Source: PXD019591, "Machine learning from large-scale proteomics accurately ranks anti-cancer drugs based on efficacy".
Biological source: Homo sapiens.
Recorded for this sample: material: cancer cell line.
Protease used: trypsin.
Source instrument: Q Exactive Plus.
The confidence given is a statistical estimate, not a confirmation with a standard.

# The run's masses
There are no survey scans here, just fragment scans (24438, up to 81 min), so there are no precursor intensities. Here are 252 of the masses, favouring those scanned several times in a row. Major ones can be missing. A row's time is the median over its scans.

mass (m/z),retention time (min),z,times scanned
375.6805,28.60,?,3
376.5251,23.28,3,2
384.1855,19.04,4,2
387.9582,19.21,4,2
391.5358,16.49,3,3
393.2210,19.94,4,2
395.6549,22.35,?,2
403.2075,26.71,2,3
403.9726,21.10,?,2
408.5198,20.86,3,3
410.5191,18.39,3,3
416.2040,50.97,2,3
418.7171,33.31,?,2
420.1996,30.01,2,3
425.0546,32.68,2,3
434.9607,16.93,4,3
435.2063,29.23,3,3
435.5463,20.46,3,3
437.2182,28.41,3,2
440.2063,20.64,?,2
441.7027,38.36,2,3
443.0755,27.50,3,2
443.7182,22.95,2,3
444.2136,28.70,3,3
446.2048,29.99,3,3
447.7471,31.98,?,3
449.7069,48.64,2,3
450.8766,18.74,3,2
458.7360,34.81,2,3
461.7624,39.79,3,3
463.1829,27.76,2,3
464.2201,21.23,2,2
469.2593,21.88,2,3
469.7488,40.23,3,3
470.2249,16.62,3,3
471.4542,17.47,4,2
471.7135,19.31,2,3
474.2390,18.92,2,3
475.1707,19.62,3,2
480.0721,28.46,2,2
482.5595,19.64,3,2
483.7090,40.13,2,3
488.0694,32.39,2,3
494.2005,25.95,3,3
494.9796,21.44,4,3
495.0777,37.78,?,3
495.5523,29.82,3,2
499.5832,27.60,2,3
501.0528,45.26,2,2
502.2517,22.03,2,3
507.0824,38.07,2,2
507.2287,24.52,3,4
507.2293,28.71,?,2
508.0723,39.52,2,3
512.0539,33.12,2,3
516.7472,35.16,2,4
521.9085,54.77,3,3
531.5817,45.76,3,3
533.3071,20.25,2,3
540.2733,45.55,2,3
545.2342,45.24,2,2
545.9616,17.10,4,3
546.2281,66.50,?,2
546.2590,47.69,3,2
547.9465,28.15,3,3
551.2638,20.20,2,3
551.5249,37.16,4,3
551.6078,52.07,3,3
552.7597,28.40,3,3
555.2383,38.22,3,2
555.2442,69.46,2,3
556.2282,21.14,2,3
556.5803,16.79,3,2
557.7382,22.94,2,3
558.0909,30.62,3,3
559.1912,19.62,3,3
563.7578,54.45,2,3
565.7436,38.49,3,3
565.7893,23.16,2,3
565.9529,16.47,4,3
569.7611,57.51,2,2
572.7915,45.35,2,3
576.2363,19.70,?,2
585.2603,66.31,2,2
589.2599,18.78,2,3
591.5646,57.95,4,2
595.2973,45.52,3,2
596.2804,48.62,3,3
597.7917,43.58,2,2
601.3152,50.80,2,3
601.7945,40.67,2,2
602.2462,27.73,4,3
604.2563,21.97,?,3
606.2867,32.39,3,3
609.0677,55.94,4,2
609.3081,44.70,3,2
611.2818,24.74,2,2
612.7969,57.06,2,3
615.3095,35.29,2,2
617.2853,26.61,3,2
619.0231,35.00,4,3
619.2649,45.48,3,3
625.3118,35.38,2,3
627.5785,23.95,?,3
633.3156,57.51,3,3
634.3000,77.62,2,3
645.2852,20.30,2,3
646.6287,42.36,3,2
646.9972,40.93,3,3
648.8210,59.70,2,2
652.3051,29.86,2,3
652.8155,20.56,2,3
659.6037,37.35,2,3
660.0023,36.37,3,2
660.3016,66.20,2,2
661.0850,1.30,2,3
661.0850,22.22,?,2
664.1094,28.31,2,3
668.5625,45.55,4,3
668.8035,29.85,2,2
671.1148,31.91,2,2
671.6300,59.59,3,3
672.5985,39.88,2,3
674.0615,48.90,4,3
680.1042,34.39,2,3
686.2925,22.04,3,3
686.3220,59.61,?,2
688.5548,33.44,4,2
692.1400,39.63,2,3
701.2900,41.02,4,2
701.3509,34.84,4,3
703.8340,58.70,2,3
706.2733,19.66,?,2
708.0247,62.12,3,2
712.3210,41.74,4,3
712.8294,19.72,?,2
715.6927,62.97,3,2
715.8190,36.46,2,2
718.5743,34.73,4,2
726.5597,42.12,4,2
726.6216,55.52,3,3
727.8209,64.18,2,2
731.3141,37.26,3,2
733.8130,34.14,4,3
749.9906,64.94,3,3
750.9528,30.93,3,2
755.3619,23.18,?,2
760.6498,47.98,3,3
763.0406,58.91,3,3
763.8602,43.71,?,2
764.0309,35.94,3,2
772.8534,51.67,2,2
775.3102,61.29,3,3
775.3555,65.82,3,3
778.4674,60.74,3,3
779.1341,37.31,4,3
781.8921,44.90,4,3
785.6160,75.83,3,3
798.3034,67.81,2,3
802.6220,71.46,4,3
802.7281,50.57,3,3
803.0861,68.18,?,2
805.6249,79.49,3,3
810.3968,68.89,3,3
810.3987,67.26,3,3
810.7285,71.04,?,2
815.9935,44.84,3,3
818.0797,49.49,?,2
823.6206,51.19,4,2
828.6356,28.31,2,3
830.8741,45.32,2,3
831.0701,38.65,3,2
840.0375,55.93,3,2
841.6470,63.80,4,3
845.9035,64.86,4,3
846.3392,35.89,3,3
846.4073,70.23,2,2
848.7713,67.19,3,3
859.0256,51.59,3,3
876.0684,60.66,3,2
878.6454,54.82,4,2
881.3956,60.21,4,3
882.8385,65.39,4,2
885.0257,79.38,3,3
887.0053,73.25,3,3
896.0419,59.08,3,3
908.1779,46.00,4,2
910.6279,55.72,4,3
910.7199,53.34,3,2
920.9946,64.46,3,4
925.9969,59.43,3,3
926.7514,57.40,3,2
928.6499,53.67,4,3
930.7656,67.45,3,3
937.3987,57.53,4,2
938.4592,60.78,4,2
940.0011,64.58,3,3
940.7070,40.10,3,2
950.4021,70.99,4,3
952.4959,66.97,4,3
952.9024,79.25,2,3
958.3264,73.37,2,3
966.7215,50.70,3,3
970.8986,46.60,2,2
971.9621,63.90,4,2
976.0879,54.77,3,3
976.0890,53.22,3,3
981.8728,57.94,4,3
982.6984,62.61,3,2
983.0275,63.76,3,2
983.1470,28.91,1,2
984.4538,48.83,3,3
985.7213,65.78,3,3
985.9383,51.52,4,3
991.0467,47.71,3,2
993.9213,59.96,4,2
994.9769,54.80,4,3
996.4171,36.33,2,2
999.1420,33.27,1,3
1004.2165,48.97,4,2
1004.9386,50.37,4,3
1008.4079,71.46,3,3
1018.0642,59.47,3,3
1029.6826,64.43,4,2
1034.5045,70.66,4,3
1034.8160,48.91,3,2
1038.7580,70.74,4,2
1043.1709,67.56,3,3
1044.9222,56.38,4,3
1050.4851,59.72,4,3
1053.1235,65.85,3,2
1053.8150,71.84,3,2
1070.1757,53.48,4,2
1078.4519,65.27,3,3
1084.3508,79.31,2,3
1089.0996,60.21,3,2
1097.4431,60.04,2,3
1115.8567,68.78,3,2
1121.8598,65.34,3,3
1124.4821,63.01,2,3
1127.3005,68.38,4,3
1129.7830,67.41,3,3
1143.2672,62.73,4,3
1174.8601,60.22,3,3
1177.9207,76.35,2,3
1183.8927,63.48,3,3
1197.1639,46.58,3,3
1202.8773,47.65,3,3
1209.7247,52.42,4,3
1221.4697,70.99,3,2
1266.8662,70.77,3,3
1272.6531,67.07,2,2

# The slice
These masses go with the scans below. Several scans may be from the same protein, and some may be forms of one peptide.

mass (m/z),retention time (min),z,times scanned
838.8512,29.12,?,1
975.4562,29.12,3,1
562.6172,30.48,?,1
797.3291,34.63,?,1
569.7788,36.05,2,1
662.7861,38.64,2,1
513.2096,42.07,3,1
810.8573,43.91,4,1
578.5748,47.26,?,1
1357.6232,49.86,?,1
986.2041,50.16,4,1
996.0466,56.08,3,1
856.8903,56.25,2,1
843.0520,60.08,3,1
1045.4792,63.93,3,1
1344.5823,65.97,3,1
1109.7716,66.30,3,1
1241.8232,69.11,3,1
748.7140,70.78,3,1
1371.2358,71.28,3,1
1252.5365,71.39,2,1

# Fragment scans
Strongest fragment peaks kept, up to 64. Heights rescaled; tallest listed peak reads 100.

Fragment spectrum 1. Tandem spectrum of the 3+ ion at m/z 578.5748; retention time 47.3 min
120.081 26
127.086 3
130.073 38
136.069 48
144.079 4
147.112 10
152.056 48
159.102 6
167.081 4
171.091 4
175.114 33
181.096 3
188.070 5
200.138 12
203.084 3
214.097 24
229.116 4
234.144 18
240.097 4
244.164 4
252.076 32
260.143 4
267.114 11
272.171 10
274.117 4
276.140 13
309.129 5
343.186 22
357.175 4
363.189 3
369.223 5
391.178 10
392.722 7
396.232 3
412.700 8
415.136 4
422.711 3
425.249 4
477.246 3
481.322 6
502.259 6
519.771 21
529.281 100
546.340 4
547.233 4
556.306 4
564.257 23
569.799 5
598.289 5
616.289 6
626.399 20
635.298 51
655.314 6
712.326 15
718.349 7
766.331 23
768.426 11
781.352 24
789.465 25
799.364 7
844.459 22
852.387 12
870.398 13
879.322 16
Fragment annotation: y1 at 147.112 | y2 at 234.144 | y5-17^2 at 274.117 | b2 at 343.186 | y3 at 363.189 | y5-17 at 547.233 | y5 at 564.257 | b4-98 at 598.289 | y6 at 635.298 | b5-98 at 655.314 | b6-98 at 712.326 | y7 at 766.331 | b7-98 at 799.364 | b8-98 at 870.398 | b7-18 at 879.322
Top hit: RWS(ph)WGGSAMANSESK
Match confidence: near certain
Protein: MAP7 domain-containing protein 3 (MAP7D3, Q8IWC1)

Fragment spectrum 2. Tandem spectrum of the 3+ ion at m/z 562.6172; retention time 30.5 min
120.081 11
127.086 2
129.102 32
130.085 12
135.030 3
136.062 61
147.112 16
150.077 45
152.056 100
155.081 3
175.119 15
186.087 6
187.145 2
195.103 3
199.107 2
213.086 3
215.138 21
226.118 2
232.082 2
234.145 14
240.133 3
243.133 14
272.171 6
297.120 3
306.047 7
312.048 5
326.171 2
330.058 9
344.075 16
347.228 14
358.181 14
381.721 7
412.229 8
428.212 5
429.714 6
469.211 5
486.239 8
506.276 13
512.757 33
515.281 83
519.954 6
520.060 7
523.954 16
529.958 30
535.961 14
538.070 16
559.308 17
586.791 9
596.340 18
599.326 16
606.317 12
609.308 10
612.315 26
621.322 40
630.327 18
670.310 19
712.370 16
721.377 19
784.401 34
Fragment annotation: a2 at 127.086 | y1-18 at 129.102 | y1-17 at 130.085 | y1 at 147.112 | b2 at 155.081 | y2 at 234.145 | internal-PDL at 326.171 | y3 at 347.228 | b7^2 at 381.721 | b4 at 412.229 | b10-98^2 at 515.281 | precursor-98^3 at 529.958 | y5 at 559.308 | b12-98^2 at 621.322 | b12^2 at 670.310 | b14-98^2 at 721.377
Top hit: GPTRPPRPST(ph)PDLSK
Match confidence: likely
Could also be: GPTRPPRPS(ph)TPDLSK - long shot
Same sequence; the site is what is uncertain.
Protein: WD repeat-containing protein 7 (WDR7, Q9Y4E6)

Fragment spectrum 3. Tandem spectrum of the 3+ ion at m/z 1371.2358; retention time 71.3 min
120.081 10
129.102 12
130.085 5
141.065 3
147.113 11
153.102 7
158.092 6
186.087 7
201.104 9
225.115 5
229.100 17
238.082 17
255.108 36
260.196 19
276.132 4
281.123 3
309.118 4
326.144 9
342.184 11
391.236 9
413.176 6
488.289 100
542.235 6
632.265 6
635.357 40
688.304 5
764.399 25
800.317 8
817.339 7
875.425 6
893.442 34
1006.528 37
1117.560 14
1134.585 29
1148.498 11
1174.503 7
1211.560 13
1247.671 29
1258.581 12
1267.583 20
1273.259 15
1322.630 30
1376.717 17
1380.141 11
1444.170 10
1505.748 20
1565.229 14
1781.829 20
Fragment annotation: immonium F at 120.081 | y1-18 at 129.102 | y1-17 at 130.085 | y1 at 147.113 | a2 at 158.092 | b2 at 186.087 | internal-PM-28 at 201.104 | internal-PM at 229.100 | b3-98 at 255.108 | y2 at 260.196 | internal-FQ at 276.132 | b4-98 at 326.144 | internal-PML at 342.184 | y3 at 391.236 | b5-98 at 413.176 | y4 at 488.289 | y5 at 635.357 | b7-98 at 688.304 | y6 at 764.399 | b8-98 at 817.339 | y7 at 893.442 | y8 at 1006.528 | y9-17 at 1117.560 | y9 at 1134.585 | b11-98 at 1174.503 | y10 at 1247.671 | y11 at 1376.717 | y12 at 1505.748
Top hit: NAS(ph)ASFQELEDKKELS(ph)EES(ph)EDEELQLEEFPMLK
Match confidence: likely
Could also be: NASAS(ph)FQELEDKKELS(ph)EES(ph)EDEELQLEEFPMLK - long shot
Same sequence; the site is what is uncertain.
Protein: DnaJ homolog subfamily C member 2 (DNAJC2, Q99543)

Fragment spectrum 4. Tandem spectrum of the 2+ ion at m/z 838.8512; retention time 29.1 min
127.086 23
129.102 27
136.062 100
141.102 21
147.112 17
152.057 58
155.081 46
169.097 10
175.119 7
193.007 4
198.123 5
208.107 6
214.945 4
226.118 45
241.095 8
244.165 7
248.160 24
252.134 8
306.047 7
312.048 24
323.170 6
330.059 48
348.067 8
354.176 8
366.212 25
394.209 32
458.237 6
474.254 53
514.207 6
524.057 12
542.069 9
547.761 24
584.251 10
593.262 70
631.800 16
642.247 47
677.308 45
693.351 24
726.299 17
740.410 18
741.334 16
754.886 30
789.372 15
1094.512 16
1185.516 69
Fragment annotation: a2 at 127.086 | y1-18 at 129.102 | internal-PA-28 at 141.102 | y1 at 147.112 | b2 at 155.081 | internal-PA at 169.097 | a3 at 198.123 | b3-18 at 208.107 | b3 at 226.118 | y2 at 248.160 | b4 at 323.170 | internal-PQQ at 354.176 | a5 at 366.212 | b5 at 394.209 | y4 at 474.254 | internal-PQQC(cam) at 514.207 | y10-98^2 at 593.262 | y10^2 at 642.247 | y12-98^2 at 677.308 | y12^2 at 726.299 | y10-98 at 1185.516
Top hit: GPAPAPQQC(cam)S(ph)EPETK
Match confidence: near certain
Protein: Rab-like protein 6 (RABL6, Q3YEC7)

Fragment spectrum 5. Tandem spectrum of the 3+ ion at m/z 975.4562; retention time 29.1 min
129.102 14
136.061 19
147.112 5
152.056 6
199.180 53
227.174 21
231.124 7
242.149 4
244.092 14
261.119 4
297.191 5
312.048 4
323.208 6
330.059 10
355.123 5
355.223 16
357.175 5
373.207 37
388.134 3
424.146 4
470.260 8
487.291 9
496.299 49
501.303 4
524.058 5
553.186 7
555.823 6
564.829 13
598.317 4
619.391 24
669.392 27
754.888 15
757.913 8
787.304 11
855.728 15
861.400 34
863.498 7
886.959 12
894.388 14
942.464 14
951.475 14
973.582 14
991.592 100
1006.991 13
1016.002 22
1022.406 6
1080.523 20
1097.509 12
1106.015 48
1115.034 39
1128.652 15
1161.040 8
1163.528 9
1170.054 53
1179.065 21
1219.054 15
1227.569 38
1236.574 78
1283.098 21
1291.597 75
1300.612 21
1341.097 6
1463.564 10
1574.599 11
Fragment annotation: y1-18 at 129.102 | y1 at 147.112 | a2 at 199.180 | b2 at 227.174 | y4-18^2 at 242.149 | internal-QD at 244.092 | internal-KPA at 297.191 | internal-PPK at 323.208 | internal-IQD at 357.175 | y3 at 373.207 | internal-EEE at 388.134 | b4 at 470.260 | y9-18^2 at 487.291 | y9^2 at 496.299 | y4 at 501.303 | y10-18^2 at 555.823 | y10^2 at 564.829 | b5 at 598.317 | internal-PPKPAK at 619.391 | y6 at 669.392 | y13^2 at 757.913 | y15^2 at 886.959 | y16^2 at 951.475 | y9-18 at 973.582 | y9 at 991.592 | y17-18^2 at 1006.991 | y17^2 at 1016.002 | y18^2 at 1080.523 | y19-98^2 at 1115.034 | y10 at 1128.652 | y20-98^2 at 1179.065 | y20-18^2 at 1219.054 | y21-98^2 at 1236.574 | y22-98^2 at 1300.612
Top hit: LIQDQS(ph)EEEEEEEKHPPKPAKPEK
Match confidence: near certain
Protein: ATP-binding cassette sub-family F member 1 (ABCF1, Q8NE71)

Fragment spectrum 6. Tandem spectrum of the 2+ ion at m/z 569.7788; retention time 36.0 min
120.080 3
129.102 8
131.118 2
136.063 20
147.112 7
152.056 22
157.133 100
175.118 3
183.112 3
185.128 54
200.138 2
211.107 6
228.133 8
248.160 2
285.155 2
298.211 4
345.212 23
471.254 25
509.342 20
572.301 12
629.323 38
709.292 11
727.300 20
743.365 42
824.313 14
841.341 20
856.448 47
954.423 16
Fragment annotation: y1-18 at 129.102 | y1 at 147.112 | a2 at 157.133 | b2 at 185.128 | internal-LN-28 at 200.138 | internal-LN at 228.133 | y2 at 248.160 | internal-LNG at 285.155 | b3 at 298.211 | y3 at 345.212 | y5-98 at 471.254 | y6-98 at 572.301 | y7-98 at 629.323 | y7-18 at 709.292 | y7 at 727.300 | y8-98 at 743.365 | y8-17 at 824.313 | y8 at 841.341 | y9-98 at 856.448 | y9 at 954.423
Top hit: AILNGTGS(ph)PTK
Match confidence: near certain
Protein: MAP7 domain-containing protein 3 (MAP7D3, Q8IWC1)

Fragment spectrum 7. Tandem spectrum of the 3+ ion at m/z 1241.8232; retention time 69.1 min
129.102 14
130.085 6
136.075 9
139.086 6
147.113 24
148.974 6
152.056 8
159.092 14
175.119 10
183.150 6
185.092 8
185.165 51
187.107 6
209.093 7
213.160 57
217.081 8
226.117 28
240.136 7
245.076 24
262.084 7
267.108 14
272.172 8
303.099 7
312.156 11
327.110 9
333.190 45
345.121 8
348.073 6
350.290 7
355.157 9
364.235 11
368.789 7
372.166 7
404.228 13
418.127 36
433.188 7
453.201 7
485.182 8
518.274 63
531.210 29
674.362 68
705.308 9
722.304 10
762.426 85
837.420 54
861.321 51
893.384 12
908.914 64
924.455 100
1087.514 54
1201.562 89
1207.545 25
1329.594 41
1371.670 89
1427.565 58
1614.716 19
Fragment annotation: y1-18 at 129.102 | y1-17 at 130.085 | immonium Y at 136.075 | y1 at 147.113 | immonium W at 159.092 | internal-PS at 185.092 | a2 at 185.165 | b2 at 213.160 | internal-ES at 217.081 | internal-QP at 226.117 | internal-C(cam)T at 262.084 | internal-PSC(cam)-18 at 327.110 | y2 at 333.190 | internal-PSC(cam) at 345.121 | internal-NAW at 372.166 | y3 at 404.228 | y4 at 518.274 | y6 at 674.362 | y7 at 837.420 | y16^2 at 908.914 | y8 at 924.455 | y9 at 1087.514 | y10 at 1201.562 | y12 at 1371.670 | b12-98 at 1427.565 | y14-18 at 1614.716
Top hit: LVLS(ph)ESC(cam)SRDS(ph)MSS(ph)QPSC(cam)TGLNYSYGVNAWK
Match confidence: long shot
Could also be: LVLS(ph)ESC(cam)SRDS(ph)MS(ph)SQPSC(cam)TGLNYSYGVNAWK - long shot; LVLS(ph)ESC(cam)S(ph)RDSMS(ph)SQPSC(cam)TGLNYSYGVNAWK - long shot; LVLS(ph)ESC(cam)S(ph)RDSMSS(ph)QPSC(cam)TGLNYSYGVNAWK - long shot
Same sequence; the site is what is uncertain.
Protein: Zinc finger MYM-type protein 3 (ZMYM3, Q14202), if the peptide is right

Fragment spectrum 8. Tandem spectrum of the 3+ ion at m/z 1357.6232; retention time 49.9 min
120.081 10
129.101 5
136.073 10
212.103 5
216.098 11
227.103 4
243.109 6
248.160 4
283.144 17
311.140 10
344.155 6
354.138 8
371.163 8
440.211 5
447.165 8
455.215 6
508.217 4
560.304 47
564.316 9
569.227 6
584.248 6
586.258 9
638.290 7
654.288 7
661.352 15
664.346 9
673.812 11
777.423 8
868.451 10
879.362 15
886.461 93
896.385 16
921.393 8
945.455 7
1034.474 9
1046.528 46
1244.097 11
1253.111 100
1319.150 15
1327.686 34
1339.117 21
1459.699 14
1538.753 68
Fragment annotation: immonium F at 120.081 | y1-18 at 129.101 | immonium Y at 136.073 | internal-PN at 212.103 | internal-SQ at 216.098 | internal-PE at 227.103 | internal-QN at 243.109 | y2 at 248.160 | a2 at 283.144 | b2 at 311.140 | internal-SQQ at 344.155 | internal-PNLD at 440.211 | b4-18 at 508.217 | y5 at 560.304 | b5 at 654.288 | y6 at 661.352 | y12^2 at 664.346 | y8-18 at 868.451 | b7-17 at 879.362 | y8 at 886.461 | b7 at 896.385 | y12 at 1327.686
Top hit: FYSQQNQPNLDTQSGPESLLNSQS(ph)PESKPQTPSQTK
Match confidence: long shot
Could also be: FYSQQNQPNLDTQSGPESLLNS(ph)QSPESKPQTPSQTK - long shot; FYSQQNQPNLDTQSGPES(ph)LLNSQSPESKPQTPSQTK - long shot; FYSQQNQPNLDTQS(ph)GPESLLNSQSPESKPQTPSQTK - long shot
Same sequence; the site is what is uncertain.
Protein: Zinc finger MYM-type protein 3 (ZMYM3, Q14202), if the peptide is right

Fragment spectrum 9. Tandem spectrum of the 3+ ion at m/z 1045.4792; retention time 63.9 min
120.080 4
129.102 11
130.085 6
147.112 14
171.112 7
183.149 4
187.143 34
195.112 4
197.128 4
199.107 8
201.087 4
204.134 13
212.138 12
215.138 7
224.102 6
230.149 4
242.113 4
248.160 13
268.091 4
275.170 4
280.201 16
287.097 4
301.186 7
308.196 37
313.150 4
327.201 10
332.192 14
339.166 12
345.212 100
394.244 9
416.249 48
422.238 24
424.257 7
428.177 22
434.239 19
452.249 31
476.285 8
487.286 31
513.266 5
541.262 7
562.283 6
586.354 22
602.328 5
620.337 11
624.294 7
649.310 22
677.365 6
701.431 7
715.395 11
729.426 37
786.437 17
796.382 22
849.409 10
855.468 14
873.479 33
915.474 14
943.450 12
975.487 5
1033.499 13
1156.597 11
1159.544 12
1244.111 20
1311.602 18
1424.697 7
Fragment annotation: y1-18 at 129.102 | y1-17 at 130.085 | y1 at 147.112 | internal-VA at 171.112 | internal-IT-28 at 187.143 | internal-PP at 195.112 | internal-PV at 197.128 | internal-PT at 199.107 | internal-EA at 201.087 | internal-IT at 215.138 | b3-18 at 224.102 | y2-18 at 230.149 | b3 at 242.113 | y2 at 248.160 | internal-PPL at 308.196 | internal-PSQ at 313.150 | y3-18 at 327.201 | b4 at 339.166 | y3 at 345.212 | y4 at 416.249 | internal-PAGPV at 422.238 | a5 at 424.257 | internal-PSQD at 428.177 | b5-18 at 434.239 | b5 at 452.249 | internal-PPLPA at 476.285 | y5 at 487.286 | internal-PSQDI at 541.262 | y6 at 586.354 | b7-18 at 602.328 | b7 at 620.337 | internal-PVPSQD at 624.294 | b8 at 677.365 | y7 at 715.395 | y8 at 786.437 | b10-18 at 855.468 | b10 at 873.479 | y9 at 915.474
Top hit: GSPPLPAGPVPSQDITLS(ph)S(ph)EEEAEVAAPTK
Match confidence: toss-up
Could also be: GSPPLPAGPVPSQDIT(ph)LSS(ph)EEEAEVAAPTK - long shot; GSPPLPAGPVPSQDIT(ph)LS(ph)SEEEAEVAAPTK - long shot; GSPPLPAGPVPS(ph)QDITLS(ph)SEEEAEVAAPTK - long shot
Same sequence; the site is what is uncertain.
Protein: Rab-like protein 6 (RABL6, Q3YEC7)

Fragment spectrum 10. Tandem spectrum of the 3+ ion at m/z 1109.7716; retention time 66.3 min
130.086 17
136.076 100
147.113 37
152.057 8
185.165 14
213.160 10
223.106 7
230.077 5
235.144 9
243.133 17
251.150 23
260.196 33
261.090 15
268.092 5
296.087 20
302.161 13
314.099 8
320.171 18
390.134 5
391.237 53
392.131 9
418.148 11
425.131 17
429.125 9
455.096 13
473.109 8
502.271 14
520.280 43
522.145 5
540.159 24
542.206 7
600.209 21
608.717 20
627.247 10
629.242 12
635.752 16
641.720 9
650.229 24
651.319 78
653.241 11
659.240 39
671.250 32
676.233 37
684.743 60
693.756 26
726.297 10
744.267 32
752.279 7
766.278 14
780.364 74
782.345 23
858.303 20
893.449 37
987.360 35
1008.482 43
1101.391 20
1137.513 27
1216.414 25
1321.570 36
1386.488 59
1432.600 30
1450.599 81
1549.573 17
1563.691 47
Fragment annotation: y1-17 at 130.086 | immonium Y at 136.076 | y1 at 147.113 | internal-VI-28 at 185.165 | internal-VI at 213.160 | internal-ND at 230.077 | internal-IE at 243.133 | b2 at 251.150 | y2 at 260.196 | internal-EM at 261.090 | b3-98 at 320.171 | internal-EME at 390.134 | y3 at 391.237 | internal-MEM at 392.131 | b3 at 418.148 | y4-18 at 502.271 | y4 at 520.280 | b10-17^2 at 600.209 | b10^2 at 608.717 | b5 at 629.242 | b11-18^2 at 650.229 | y5 at 651.319 | b11^2 at 659.240 | b12-18^2 at 693.756 | b6 at 744.267 | y12-17^2 at 766.278 | y6 at 780.364 | y13-98^2 at 782.345 | b7 at 858.303 | y7 at 893.449 | b8 at 987.360 | y8 at 1008.482 | b9 at 1101.391 | y9 at 1137.513 | b10 at 1216.414 | y11-98 at 1321.570 | b12-18 at 1386.488 | y12-98 at 1450.599 | b13-18 at 1549.573 | y13-98 at 1563.691
Top hit: HLS(ph)PNDNENDTSYVIES(ph)DEDLEMEMLK
Match confidence: near certain
Protein: Bifunctional 3'-5' exonuclease/ATP-dependent helicase WRN (WRN, Q14191)

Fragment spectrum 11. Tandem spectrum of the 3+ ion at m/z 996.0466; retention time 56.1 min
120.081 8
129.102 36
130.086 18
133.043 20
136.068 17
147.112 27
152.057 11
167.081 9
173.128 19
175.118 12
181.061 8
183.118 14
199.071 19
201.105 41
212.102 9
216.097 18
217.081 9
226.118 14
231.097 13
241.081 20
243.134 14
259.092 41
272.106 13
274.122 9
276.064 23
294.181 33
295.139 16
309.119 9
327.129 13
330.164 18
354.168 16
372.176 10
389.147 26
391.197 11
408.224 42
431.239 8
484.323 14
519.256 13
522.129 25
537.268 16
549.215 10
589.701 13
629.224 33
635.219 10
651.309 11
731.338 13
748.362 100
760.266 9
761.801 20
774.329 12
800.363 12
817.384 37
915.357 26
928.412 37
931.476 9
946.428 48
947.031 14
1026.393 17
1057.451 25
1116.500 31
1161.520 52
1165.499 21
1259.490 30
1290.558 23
Fragment annotation: immonium F at 120.081 | y1-18 at 129.102 | y1-17 at 130.086 | immonium C(cam) at 133.043 | y1 at 147.112 | internal-SE-18 at 199.071 | internal-PN at 212.102 | internal-SQ at 216.097 | internal-SE at 217.081 | a2 at 231.097 | b2-18 at 241.081 | internal-EI at 243.134 | b2 at 259.092 | internal-IC(cam) at 274.122 | internal-C(cam)D at 276.064 | y2 at 294.181 | internal-SLE at 330.164 | b3-18 at 354.168 | b3 at 372.176 | internal-IC(cam)D at 389.147 | y3-17 at 391.197 | y3 at 408.224 | y4-18 at 519.256 | internal-C(cam)DMD at 522.129 | y4 at 537.268 | b5-18 at 629.224 | y5 at 651.309 | y6-17 at 731.338 | y6 at 748.362 | b6-18 at 760.266 | y7-98 at 817.384 | y7 at 915.357 | y8-98 at 946.428 | y8-18 at 1026.393 | y10-98 at 1161.520 | y10 at 1259.490 | y11-98 at 1290.558
Top hit: EEIC(cam)DMDSSEAMSLESQES(ph)PNENFK
Match confidence: near certain
Protein: Telomere-associated protein RIF1 (RIF1, Q5UIP0)

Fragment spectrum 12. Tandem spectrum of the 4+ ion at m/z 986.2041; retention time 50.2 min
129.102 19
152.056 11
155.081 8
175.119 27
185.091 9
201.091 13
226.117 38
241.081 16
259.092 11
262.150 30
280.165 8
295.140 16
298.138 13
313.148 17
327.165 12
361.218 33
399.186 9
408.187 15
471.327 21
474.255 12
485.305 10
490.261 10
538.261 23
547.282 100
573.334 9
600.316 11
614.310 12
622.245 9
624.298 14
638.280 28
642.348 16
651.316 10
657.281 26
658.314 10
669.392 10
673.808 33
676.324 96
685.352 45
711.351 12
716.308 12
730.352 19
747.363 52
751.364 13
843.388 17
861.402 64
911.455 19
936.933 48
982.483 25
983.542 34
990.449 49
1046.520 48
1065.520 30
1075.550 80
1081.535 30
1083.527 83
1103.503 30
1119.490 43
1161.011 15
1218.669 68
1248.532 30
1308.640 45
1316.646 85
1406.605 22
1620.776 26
Fragment annotation: internal-PG at 155.081 | y1 at 175.119 | internal-PS at 185.091 | b2-17 at 226.117 | internal-EE-18 at 241.081 | internal-EE at 259.092 | y2 at 262.150 | internal-QPS-18 at 295.140 | internal-EAP at 298.138 | internal-QPS at 313.148 | internal-TPQ at 327.165 | y3 at 361.218 | internal-PEAT at 399.186 | y4 at 490.261 | internal-PQPSQ at 538.261 | y5 at 547.282 | b5 at 614.310 | internal-PEATPQ at 624.298 | y6-18 at 658.314 | y6 at 676.324 | b6 at 685.352 | y7 at 747.363 | y8-18 at 843.388 | y8 at 861.402 | b8 at 911.455 | b9 at 982.483 | y9 at 990.449 | b10-18 at 1065.520 | b10 at 1083.527 | y10 at 1119.490 | y11 at 1248.532 | b12 at 1308.640 | y13 at 1406.605 | b15 at 1620.776
Top hit: NKIEEAPEATPQPSQPGPSS(ph)PISLSAEEENAEGEVSR
Match confidence: likely
Could also be: NKIEEAPEATPQPSQPGPS(ph)SPISLSAEEENAEGEVSR - long shot; NKIEEAPEATPQPSQPGPSSPIS(ph)LSAEEENAEGEVSR - long shot
Same sequence; the site is what is uncertain.
Protein: SWI/SNF-related matrix-associated actin-dependent regulator of chromatin subfamily A containing DEAD/H box 1 (SMARCAD1, Q9H4L7)

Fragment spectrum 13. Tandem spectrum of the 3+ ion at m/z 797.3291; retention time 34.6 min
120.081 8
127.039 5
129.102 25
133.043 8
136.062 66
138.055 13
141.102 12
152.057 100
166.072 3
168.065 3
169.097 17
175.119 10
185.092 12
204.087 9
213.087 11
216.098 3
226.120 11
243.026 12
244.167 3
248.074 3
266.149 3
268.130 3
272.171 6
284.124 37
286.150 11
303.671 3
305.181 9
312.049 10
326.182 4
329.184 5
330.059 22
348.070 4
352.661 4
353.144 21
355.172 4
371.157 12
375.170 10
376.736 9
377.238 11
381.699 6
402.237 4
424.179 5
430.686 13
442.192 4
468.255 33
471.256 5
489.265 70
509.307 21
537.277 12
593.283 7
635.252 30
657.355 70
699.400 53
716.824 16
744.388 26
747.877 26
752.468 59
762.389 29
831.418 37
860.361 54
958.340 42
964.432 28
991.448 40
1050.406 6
Fragment annotation: y1-18 at 129.102 | immonium C(cam) at 133.043 | internal-PAP at 266.149 | internal-PAD at 284.124 | b2 at 286.150 | y3 at 305.181 | y7^2 at 329.184 | b3-98 at 355.172 | internal-PADS at 371.157 | b7-98^2 at 430.686 | internal-PADSA at 442.192 | b4-98 at 468.255 | y5-18 at 471.256 | y5 at 489.265 | b5-98 at 635.252 | y7 at 657.355 | y15^2 at 716.824 | y8 at 744.388 | y9 at 831.418 | b7-98 at 860.361 | b7 at 958.340 | y10 at 991.448
Top hit: RES(ph)IS(ph)PQPADSAC(cam)SSPAPSTGK
Match confidence: near certain
Protein: Sentrin-specific protease 6 (SENP6, Q9GZR1)

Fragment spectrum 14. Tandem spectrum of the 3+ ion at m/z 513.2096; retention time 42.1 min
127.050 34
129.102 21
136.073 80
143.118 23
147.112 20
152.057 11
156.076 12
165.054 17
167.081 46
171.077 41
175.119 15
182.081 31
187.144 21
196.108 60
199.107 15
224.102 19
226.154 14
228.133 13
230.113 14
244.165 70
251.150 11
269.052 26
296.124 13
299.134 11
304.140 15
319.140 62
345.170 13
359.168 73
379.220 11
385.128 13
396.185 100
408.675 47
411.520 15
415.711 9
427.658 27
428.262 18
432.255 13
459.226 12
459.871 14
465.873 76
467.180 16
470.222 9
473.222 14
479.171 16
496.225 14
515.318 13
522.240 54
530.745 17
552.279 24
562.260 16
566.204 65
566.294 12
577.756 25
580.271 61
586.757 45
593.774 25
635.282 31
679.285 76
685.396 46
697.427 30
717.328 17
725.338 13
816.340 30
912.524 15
Fragment annotation: b2-98 at 171.077 | y1 at 182.081 | internal-GGI at 228.133 | b2 at 269.052 | y2 at 319.140 | internal-SC(cam)H at 385.128 | y6^2 at 408.675 | y3 at 479.171 | y9^2 at 522.240 | y4 at 566.204 | y10-18^2 at 577.756 | y10^2 at 586.757 | y11^2 at 635.282 | y5 at 679.285 | y6 at 816.340
Top hit: TS(ph)PEGGIHLSC(cam)HY
Match confidence: very likely
Could also be: T(ph)SPEGGIHLSC(cam)HY - long shot
Same sequence; the site is what is uncertain.
Protein: Zinc finger MYM-type protein 3 (ZMYM3, Q14202)

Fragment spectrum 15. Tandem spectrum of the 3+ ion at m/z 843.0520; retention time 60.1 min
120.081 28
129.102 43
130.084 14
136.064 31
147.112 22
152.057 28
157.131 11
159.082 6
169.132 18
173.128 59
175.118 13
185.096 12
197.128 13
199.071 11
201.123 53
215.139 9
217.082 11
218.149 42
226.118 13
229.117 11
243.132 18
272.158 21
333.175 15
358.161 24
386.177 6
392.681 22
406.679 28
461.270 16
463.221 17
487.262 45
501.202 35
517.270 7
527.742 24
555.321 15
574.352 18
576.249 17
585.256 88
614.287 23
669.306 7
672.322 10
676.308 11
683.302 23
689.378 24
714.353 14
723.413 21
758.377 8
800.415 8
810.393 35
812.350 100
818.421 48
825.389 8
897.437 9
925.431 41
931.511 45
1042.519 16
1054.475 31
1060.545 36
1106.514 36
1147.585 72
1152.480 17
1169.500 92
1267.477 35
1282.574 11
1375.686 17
Fragment annotation: y1-18 at 129.102 | y1-17 at 130.084 | y1 at 147.112 | internal-SE-18 at 199.071 | y2-17 at 201.123 | internal-EL-28 at 215.139 | internal-SE at 217.082 | y2 at 218.149 | internal-DI at 229.117 | internal-EL at 243.132 | y3 at 333.175 | internal-LED at 358.161 | b3 at 386.177 | b7-98^2 at 406.679 | y4 at 461.270 | b8-98^2 at 463.221 | b4 at 501.202 | b9-98^2 at 527.742 | y5 at 574.352 | b10-98^2 at 585.256 | b5 at 614.287 | b6-98 at 683.302 | y6 at 689.378 | y7-18 at 800.415 | precursor-98^3 at 810.393 | b7-98 at 812.350 | y7 at 818.421 | b8-98 at 925.431 | y8 at 931.511 | b9-98 at 1054.475 | y9 at 1060.545 | b19-98^2 at 1106.514 | y10 at 1147.585 | b10-98 at 1169.500 | b10 at 1267.477 | b11-98 at 1282.574 | y12 at 1375.686
Top hit: RNDDIS(ph)ELEDLSELEDLKDAK
Match confidence: near certain
Protein: SWI/SNF-related matrix-associated actin-dependent regulator of chromatin subfamily A containing DEAD/H box 1 (SMARCAD1, Q9H4L7)

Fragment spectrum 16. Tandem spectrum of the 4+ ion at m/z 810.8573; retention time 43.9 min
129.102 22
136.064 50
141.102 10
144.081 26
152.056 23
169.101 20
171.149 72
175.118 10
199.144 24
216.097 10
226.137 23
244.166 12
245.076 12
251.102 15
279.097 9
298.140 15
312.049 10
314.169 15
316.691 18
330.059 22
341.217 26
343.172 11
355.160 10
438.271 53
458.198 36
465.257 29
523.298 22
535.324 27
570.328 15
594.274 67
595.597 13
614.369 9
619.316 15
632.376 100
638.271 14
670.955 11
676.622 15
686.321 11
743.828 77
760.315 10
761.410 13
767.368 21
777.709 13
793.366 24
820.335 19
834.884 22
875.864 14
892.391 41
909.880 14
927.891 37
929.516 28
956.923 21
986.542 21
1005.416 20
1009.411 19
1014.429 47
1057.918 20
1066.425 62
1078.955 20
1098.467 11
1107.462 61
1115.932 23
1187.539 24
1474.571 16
Fragment annotation: y1-18 at 129.102 | y2 at 244.166 | internal-DE at 245.076 | internal-PAE at 298.140 | y6^2 at 316.691 | y3 at 341.217 | b3 at 343.172 | internal-EGPA at 355.160 | y4 at 438.271 | b4 at 458.198 | y9^2 at 465.257 | y5 at 535.324 | b10^2 at 594.274 | y6 at 632.376 | b12^2 at 686.321 | b13^2 at 743.828 | y7 at 761.410 | b14^2 at 793.366 | b15-98^2 at 834.884 | b16-98^2 at 892.391 | y9 at 929.516 | b17-98^2 at 956.923 | b18-98^2 at 1014.429 | b19-98^2 at 1078.955 | b20-98^2 at 1107.462 | b10 at 1187.539
Top hit: RADDFPVRDDPSDVT(ph)DEDEGPAEPPPPPK
Match confidence: near certain
Protein: Rab-like protein 6 (RABL6, Q3YEC7)

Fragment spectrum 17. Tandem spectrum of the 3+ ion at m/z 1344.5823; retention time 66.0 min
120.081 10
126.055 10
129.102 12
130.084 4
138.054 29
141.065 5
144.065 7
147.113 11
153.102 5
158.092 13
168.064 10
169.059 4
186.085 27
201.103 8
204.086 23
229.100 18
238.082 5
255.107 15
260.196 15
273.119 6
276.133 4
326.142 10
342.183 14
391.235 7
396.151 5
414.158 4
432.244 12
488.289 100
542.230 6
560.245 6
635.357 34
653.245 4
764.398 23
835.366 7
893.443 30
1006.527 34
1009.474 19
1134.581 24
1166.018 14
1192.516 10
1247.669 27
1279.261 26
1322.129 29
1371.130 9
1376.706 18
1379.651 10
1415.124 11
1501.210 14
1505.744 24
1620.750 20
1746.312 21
Fragment annotation: immonium F at 120.081 | y1-18 at 129.102 | y1-17 at 130.084 | y1 at 147.113 | a2 at 158.092 | b2-17 at 169.059 | b2 at 186.085 | internal-PM-28 at 201.103 | internal-PM at 229.100 | b3-18 at 255.107 | y2 at 260.196 | b3 at 273.119 | internal-FQ at 276.133 | b4-18 at 326.142 | internal-PML at 342.183 | y3 at 391.235 | b5-17 at 414.158 | y4 at 488.289 | b6-18 at 560.245 | y5 at 635.357 | y6 at 764.398 | b8 at 835.366 | y7 at 893.443 | y8 at 1006.527 | b18-98^2 at 1009.474 | y9 at 1134.581 | b11 at 1192.516 | y10 at 1247.669 | y11 at 1376.706 | y12 at 1505.744
Top hit: NASASFQELEDKKELS(ph)EES(ph)EDEELQLEEFPMLK
Match confidence: near certain
Protein: DnaJ homolog subfamily C member 2 (DNAJC2, Q99543)

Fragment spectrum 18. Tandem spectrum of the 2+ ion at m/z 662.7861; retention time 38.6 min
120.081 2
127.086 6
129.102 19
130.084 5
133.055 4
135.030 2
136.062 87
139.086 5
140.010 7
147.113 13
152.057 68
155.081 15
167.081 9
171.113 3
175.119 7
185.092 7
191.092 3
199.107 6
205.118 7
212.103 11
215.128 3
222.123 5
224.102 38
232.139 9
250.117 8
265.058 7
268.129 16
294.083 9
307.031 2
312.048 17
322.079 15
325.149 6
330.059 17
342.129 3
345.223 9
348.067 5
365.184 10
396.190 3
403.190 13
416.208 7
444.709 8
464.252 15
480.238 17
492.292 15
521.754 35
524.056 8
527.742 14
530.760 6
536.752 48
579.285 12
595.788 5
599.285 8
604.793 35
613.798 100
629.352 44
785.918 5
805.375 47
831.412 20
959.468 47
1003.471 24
Fragment annotation: immonium F at 120.081 | a1 at 140.010 | b2-98 at 167.081 | y1 at 175.119 | y2 at 232.139 | b2 at 265.058 | b3-98 at 268.129 | b4-98 at 325.149 | y3 at 345.223 | b5-98 at 396.190 | y7^2 at 416.208 | y9^2 at 480.238 | y4 at 492.292 | y10-18^2 at 521.754 | y10^2 at 530.760 | y11^2 at 579.285 | precursor-98^2 at 613.798 | y5 at 629.352 | y7 at 831.412 | y9 at 959.468
Top hit: S(ph)PTGASDHFLGR
Match confidence: near certain
Protein: BAH and coiled-coil domain-containing protein 1 (BAHCC1, Q9P281)

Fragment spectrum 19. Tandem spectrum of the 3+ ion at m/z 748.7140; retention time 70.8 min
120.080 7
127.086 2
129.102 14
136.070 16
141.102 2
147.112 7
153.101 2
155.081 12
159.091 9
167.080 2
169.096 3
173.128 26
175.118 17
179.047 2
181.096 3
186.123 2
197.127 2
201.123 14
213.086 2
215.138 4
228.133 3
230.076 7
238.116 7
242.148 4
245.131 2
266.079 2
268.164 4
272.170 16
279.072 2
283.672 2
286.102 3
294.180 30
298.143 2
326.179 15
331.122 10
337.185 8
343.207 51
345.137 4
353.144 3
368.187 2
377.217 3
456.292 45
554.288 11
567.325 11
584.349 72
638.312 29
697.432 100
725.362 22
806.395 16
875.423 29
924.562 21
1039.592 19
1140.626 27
Fragment annotation: internal-PA-28 at 141.102 | internal-PA at 169.096 | internal-SI-28 at 173.128 | y1 at 175.118 | b2-98 at 181.096 | internal-LT-18 at 197.127 | internal-SI at 201.123 | internal-DP at 213.086 | internal-LT at 215.138 | internal-NL at 228.133 | internal-DN at 230.076 | internal-LQ at 242.148 | b2 at 279.072 | b3-98 at 294.180 | y3-17 at 326.179 | internal-TDN at 331.122 | y3 at 343.207 | internal-TQD at 345.137 | y4 at 456.292 | y5-17 at 567.325 | y5 at 584.349 | b6-98 at 638.312 | y6 at 697.432 | b8-98 at 806.395 | y8 at 924.562 | y9 at 1039.592 | y10 at 1140.626
Top hit: T(ph)PLTQDPASITDNLLQLPAR
Match confidence: near certain
Protein: Splicing factor ESS-2 homolog (ESS2, Q96DF8)

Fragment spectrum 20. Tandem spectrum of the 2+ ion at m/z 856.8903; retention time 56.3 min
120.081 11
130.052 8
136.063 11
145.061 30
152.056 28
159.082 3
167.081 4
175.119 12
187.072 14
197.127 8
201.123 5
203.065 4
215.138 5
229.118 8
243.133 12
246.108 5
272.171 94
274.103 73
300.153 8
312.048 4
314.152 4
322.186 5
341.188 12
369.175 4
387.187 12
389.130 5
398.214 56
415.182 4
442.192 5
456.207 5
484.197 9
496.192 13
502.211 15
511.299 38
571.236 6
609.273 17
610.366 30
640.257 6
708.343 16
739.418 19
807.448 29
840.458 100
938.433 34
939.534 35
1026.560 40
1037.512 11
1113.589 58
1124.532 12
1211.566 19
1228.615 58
Fragment annotation: b2 at 145.061 | y1 at 175.119 | internal-GE at 187.072 | internal-VT at 201.123 | internal-DS at 203.065 | internal-EL-28 at 215.138 | internal-LD at 229.118 | internal-EL at 243.133 | a3 at 246.108 | y2 at 272.171 | b3 at 274.103 | internal-GEL at 300.153 | b4-18 at 369.175 | b4 at 387.187 | y4-98 at 398.214 | internal-GELD at 415.182 | y4 at 496.192 | b5 at 502.211 | y5-98 at 511.299 | b6-18 at 571.236 | y5 at 609.273 | y6-98 at 610.366 | y6 at 708.343 | y8-98 at 840.458 | y8 at 938.433 | y10-98 at 1026.560 | y11-98 at 1113.589 | y10 at 1124.532 | y11 at 1211.566 | y12-98 at 1228.615
Top hit: SGELDSSVTEVLGS(ph)PR
Match confidence: near certain
Protein: Transcription factor Sp4 (SP4, Q02446)

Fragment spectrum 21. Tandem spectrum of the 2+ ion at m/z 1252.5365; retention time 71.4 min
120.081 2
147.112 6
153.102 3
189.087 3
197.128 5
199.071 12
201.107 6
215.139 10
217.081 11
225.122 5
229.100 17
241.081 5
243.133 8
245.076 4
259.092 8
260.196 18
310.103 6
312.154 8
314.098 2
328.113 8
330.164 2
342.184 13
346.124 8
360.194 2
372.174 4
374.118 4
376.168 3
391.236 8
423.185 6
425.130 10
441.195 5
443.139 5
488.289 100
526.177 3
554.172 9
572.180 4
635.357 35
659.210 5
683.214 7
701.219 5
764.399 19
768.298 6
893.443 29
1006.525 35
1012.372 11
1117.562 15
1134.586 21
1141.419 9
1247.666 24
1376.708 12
Compared with scan 17, this peptide measures about 1527.67 Da lighter. Shared peaks include that scan's y4, y5, y6, y7, y8, y9, y10 and y11.
Fragment annotation: immonium F at 120.081 | y1 at 147.112 | internal-SE-28 at 189.087 | internal-SE-18 at 199.071 | internal-PM-28 at 201.107 | a2 at 215.139 | internal-SE at 217.081 | b2-18 at 225.122 | internal-PM at 229.100 | internal-EE-18 at 241.081 | b2 at 243.133 | internal-ED at 245.076 | internal-EE at 259.092 | y2 at 260.196 | b3-18 at 312.154 | internal-SEE-18 at 328.113 | b3 at 330.164 | internal-PML at 342.184 | internal-SEE at 346.124 | internal-EEL at 372.174 | internal-EDE at 374.118 | internal-FPM at 376.168 | y3 at 391.236 | b4-18 at 441.195 | y4 at 488.289 | y5 at 635.357 | y6 at 764.399 | y7 at 893.443 | y8 at 1006.525 | y9-17 at 1117.562 | y9 at 1134.586 | y10 at 1247.666 | y11 at 1376.708
Top hit: ELSEES(ph)EDEELQLEEFPMLK
Match confidence: very likely
Could also be: ELS(ph)EESEDEELQLEEFPMLK - long shot
Same sequence; the site is what is uncertain.
Protein: DnaJ homolog subfamily C member 2 (DNAJC2, Q99543)

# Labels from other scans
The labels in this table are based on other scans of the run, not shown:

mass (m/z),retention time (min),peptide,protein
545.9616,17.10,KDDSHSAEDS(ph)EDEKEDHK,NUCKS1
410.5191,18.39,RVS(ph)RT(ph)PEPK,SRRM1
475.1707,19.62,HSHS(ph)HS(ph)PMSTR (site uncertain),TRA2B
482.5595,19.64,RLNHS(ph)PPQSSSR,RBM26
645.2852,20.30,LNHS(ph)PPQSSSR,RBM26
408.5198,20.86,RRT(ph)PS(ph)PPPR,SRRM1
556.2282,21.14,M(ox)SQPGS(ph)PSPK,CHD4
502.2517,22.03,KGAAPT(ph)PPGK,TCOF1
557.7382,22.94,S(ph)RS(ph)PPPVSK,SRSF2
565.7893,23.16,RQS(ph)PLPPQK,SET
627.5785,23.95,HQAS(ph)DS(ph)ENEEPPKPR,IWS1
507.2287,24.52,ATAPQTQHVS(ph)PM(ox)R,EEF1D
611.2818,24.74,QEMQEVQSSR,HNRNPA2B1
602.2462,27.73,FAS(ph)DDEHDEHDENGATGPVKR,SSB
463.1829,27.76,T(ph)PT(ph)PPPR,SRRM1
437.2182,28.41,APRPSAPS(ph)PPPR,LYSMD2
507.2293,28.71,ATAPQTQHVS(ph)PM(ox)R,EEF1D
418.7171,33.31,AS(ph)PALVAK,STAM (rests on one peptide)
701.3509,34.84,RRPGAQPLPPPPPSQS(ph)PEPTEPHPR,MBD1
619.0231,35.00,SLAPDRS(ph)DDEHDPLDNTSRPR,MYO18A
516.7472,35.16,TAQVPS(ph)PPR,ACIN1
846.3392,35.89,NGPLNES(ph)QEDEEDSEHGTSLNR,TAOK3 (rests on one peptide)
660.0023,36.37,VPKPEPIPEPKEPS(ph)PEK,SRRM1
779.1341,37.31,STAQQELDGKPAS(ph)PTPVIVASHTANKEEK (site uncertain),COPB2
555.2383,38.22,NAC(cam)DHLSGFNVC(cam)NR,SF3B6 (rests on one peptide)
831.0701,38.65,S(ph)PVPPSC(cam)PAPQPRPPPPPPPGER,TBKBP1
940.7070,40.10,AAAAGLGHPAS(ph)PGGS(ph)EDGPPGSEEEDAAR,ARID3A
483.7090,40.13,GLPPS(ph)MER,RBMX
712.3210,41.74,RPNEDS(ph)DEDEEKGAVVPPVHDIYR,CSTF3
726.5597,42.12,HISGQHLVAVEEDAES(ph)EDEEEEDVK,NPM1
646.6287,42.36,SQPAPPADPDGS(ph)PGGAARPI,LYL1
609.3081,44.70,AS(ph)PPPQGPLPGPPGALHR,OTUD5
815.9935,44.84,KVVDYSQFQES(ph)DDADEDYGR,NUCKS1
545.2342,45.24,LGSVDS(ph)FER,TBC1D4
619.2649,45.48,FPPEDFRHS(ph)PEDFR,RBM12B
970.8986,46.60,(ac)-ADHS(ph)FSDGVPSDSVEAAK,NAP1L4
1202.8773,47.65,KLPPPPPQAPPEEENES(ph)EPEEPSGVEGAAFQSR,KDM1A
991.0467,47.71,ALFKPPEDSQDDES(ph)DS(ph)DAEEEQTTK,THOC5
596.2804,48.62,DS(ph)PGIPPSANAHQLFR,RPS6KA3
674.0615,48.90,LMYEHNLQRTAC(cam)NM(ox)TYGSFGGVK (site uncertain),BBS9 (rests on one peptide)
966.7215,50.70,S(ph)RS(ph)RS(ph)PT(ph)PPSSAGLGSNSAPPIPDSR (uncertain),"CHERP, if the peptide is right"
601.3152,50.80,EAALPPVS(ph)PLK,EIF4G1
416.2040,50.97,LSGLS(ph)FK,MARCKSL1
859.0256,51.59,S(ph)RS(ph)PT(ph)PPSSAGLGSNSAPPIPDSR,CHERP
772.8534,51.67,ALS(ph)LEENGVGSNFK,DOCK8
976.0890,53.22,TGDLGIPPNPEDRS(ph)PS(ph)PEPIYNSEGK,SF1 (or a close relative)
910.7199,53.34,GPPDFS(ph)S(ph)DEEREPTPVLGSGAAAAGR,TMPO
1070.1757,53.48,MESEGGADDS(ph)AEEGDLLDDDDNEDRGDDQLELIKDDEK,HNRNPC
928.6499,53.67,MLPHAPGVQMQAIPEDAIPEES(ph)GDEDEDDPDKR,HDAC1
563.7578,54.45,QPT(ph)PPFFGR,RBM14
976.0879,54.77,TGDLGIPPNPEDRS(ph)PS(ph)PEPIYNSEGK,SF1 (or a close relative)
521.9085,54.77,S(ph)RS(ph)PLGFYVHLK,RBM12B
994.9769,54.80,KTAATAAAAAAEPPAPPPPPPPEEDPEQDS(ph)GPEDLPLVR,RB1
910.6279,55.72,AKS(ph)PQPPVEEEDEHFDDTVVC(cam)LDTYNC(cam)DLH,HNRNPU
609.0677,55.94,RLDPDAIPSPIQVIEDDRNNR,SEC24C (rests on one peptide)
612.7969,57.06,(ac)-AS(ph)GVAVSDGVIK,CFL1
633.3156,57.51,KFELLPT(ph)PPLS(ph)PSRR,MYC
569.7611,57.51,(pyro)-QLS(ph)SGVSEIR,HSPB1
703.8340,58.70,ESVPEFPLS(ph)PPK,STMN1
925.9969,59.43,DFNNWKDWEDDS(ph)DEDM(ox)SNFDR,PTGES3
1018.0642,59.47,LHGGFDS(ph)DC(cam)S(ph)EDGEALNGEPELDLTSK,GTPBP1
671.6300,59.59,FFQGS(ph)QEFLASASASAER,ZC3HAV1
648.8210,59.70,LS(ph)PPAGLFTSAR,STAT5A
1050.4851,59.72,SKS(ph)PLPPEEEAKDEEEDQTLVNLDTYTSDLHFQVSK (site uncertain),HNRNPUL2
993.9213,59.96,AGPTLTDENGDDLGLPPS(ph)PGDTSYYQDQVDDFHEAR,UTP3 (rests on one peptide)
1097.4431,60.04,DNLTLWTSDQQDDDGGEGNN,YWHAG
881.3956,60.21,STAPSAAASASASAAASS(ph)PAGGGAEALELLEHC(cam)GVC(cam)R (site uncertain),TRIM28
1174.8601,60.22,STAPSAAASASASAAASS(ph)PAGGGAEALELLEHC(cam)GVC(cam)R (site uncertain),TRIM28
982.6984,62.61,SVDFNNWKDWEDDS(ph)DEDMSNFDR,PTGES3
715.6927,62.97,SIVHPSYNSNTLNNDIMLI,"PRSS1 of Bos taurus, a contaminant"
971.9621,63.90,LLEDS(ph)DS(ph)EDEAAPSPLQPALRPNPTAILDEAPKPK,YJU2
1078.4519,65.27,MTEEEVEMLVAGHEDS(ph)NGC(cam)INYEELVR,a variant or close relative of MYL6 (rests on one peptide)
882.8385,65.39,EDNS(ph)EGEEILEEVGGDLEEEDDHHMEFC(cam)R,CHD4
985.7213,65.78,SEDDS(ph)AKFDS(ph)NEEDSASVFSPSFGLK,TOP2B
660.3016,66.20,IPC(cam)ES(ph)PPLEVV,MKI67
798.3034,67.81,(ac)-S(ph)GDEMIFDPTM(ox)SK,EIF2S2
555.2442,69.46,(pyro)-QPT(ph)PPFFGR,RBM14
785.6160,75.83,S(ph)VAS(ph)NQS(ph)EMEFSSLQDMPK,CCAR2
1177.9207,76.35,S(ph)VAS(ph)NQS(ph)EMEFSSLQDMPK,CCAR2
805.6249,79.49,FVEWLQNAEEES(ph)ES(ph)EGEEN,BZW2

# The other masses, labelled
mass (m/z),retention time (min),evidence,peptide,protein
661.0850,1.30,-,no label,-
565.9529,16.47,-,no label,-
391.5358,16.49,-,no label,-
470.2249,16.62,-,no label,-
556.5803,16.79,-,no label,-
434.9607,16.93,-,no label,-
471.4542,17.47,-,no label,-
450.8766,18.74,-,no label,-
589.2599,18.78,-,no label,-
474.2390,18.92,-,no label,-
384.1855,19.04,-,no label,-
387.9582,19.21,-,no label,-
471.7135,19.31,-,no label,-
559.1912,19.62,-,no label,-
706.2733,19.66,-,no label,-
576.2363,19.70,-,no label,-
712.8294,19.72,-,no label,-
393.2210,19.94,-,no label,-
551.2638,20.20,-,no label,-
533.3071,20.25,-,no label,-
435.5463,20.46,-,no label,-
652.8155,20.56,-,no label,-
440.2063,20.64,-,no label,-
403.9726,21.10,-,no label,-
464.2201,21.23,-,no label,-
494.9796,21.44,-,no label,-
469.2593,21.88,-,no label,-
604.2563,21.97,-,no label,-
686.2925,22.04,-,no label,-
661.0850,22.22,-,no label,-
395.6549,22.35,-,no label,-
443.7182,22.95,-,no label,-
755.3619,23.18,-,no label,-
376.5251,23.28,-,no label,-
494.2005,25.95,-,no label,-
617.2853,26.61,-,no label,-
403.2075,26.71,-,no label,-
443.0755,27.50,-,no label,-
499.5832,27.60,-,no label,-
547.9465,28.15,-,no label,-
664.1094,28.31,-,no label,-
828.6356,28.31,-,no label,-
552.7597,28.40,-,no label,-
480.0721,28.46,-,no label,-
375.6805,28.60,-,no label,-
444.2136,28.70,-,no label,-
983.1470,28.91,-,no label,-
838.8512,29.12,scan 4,GPAPAPQQC(cam)S(ph)EPETK,RABL6
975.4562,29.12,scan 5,LIQDQS(ph)EEEEEEEKHPPKPAKPEK,ABCF1
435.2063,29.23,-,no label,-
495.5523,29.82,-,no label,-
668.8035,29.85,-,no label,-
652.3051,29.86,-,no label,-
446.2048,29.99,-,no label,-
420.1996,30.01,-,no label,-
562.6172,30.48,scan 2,GPTRPPRPST(ph)PDLSK (site uncertain),WDR7
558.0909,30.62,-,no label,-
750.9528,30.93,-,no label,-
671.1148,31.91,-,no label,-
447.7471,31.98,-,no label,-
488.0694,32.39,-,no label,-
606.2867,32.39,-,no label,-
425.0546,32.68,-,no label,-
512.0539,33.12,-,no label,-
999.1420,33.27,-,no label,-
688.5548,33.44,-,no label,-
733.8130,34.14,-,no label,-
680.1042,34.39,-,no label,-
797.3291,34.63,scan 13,RES(ph)IS(ph)PQPADSAC(cam)SSPAPSTGK,SENP6
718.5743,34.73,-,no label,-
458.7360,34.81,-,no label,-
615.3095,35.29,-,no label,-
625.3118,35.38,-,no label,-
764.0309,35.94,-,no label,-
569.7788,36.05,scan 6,AILNGTGS(ph)PTK,MAP7D3
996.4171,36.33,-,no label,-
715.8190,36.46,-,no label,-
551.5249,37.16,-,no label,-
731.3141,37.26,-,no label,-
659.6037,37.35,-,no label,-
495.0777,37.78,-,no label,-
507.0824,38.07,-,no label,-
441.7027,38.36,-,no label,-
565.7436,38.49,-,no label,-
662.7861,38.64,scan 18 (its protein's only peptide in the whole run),S(ph)PTGASDHFLGR,BAHCC1 (rests on one peptide)
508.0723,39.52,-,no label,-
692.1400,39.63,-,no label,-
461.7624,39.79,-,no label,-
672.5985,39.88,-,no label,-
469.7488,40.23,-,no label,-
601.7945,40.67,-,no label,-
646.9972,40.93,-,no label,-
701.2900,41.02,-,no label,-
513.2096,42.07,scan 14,TS(ph)PEGGIHLSC(cam)HY (site uncertain),ZMYM3
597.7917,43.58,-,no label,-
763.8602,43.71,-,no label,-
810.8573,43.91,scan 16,RADDFPVRDDPSDVT(ph)DEDEGPAEPPPPPK,RABL6
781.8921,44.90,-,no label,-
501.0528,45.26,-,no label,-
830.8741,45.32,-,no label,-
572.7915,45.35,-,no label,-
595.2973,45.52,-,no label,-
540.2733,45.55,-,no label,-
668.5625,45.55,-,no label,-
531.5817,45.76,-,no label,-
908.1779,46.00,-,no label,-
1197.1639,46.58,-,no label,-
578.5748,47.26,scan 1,RWS(ph)WGGSAMANSESK,MAP7D3
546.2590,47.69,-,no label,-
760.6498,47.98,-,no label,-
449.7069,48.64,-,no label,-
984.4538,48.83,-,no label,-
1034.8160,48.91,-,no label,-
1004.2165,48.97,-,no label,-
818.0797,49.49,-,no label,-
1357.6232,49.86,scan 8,FYSQQNQPNLDTQSGPESLLNSQS(ph)PESKPQTPSQTK (only a guess),"ZMYM3, if the peptide is right"
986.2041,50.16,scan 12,NKIEEAPEATPQPSQPGPSS(ph)PISLSAEEENAEGEVSR (site uncertain),SMARCAD1
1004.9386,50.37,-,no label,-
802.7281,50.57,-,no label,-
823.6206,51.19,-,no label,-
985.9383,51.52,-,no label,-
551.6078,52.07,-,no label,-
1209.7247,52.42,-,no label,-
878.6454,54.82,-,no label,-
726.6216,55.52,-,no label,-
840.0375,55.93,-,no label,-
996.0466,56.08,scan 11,EEIC(cam)DMDSSEAMSLESQES(ph)PNENFK,RIF1
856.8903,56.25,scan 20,SGELDSSVTEVLGS(ph)PR,SP4
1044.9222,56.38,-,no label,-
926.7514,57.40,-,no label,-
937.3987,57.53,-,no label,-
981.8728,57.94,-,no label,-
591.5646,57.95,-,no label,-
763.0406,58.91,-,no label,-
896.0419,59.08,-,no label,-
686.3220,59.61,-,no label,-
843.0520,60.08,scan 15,RNDDIS(ph)ELEDLSELEDLKDAK,SMARCAD1
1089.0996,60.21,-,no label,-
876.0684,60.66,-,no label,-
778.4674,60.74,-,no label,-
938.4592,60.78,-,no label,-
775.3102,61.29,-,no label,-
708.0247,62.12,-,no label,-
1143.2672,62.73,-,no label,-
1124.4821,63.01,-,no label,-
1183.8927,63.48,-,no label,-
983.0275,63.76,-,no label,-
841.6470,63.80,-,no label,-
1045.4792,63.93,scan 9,GSPPLPAGPVPSQDITLS(ph)S(ph)EEEAEVAAPTK (site uncertain),RABL6
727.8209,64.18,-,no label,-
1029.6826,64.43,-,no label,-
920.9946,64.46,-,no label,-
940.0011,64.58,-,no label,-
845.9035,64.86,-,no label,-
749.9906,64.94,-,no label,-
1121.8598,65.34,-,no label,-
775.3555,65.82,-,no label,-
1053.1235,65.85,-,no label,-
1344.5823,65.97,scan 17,NASASFQELEDKKELS(ph)EES(ph)EDEELQLEEFPMLK,DNAJC2
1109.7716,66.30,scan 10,HLS(ph)PNDNENDTSYVIES(ph)DEDLEMEMLK,WRN
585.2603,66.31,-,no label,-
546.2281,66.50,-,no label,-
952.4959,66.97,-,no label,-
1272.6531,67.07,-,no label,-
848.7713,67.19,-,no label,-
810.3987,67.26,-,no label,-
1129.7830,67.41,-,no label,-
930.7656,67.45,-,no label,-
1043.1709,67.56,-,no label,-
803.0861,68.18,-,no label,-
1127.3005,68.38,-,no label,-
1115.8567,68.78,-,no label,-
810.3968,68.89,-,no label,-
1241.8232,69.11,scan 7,LVLS(ph)ESC(cam)SRDS(ph)MSS(ph)QPSC(cam)TGLNYSYGVNAWK (only a guess),"ZMYM3, if the peptide is right"
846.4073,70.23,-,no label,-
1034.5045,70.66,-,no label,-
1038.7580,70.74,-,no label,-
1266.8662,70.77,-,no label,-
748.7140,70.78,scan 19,T(ph)PLTQDPASITDNLLQLPAR,ESS2
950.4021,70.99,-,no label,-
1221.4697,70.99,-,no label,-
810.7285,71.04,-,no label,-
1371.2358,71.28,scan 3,NAS(ph)ASFQELEDKKELS(ph)EES(ph)EDEELQLEEFPMLK (site uncertain),DNAJC2
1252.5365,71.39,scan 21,ELSEES(ph)EDEELQLEEFPMLK (site uncertain),DNAJC2
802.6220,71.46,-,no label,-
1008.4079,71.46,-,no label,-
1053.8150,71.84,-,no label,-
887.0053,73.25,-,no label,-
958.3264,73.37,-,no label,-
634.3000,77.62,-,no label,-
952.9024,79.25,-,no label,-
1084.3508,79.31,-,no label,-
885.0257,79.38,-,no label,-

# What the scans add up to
- Scans 1 and 6: 2 peptides of MAP7 domain-containing protein 3 (MAP7D3, Q8IWC1). These scans cover residues 163-177 and 763-773 of its 876 residues.
- Scans 3, 17 and 21: 2 peptides of DnaJ homolog subfamily C member 2 (DNAJC2, Q99543). These scans cover residues 45-77 of its 621 residues.
- Scans 4, 9 and 16: 3 peptides of Rab-like protein 6 (RABL6, Q3YEC7). These scans cover residues 453-497 and 585-613 of its 729 residues.
- Scans 12 and 15: 2 peptides of SWI/SNF-related matrix-associated actin-dependent regulator of chromatin subfamily A containing DEAD/H box 1 (SMARCAD1, Q9H4L7). These scans cover residues 15-51 and 141-161 of its 1026 residues.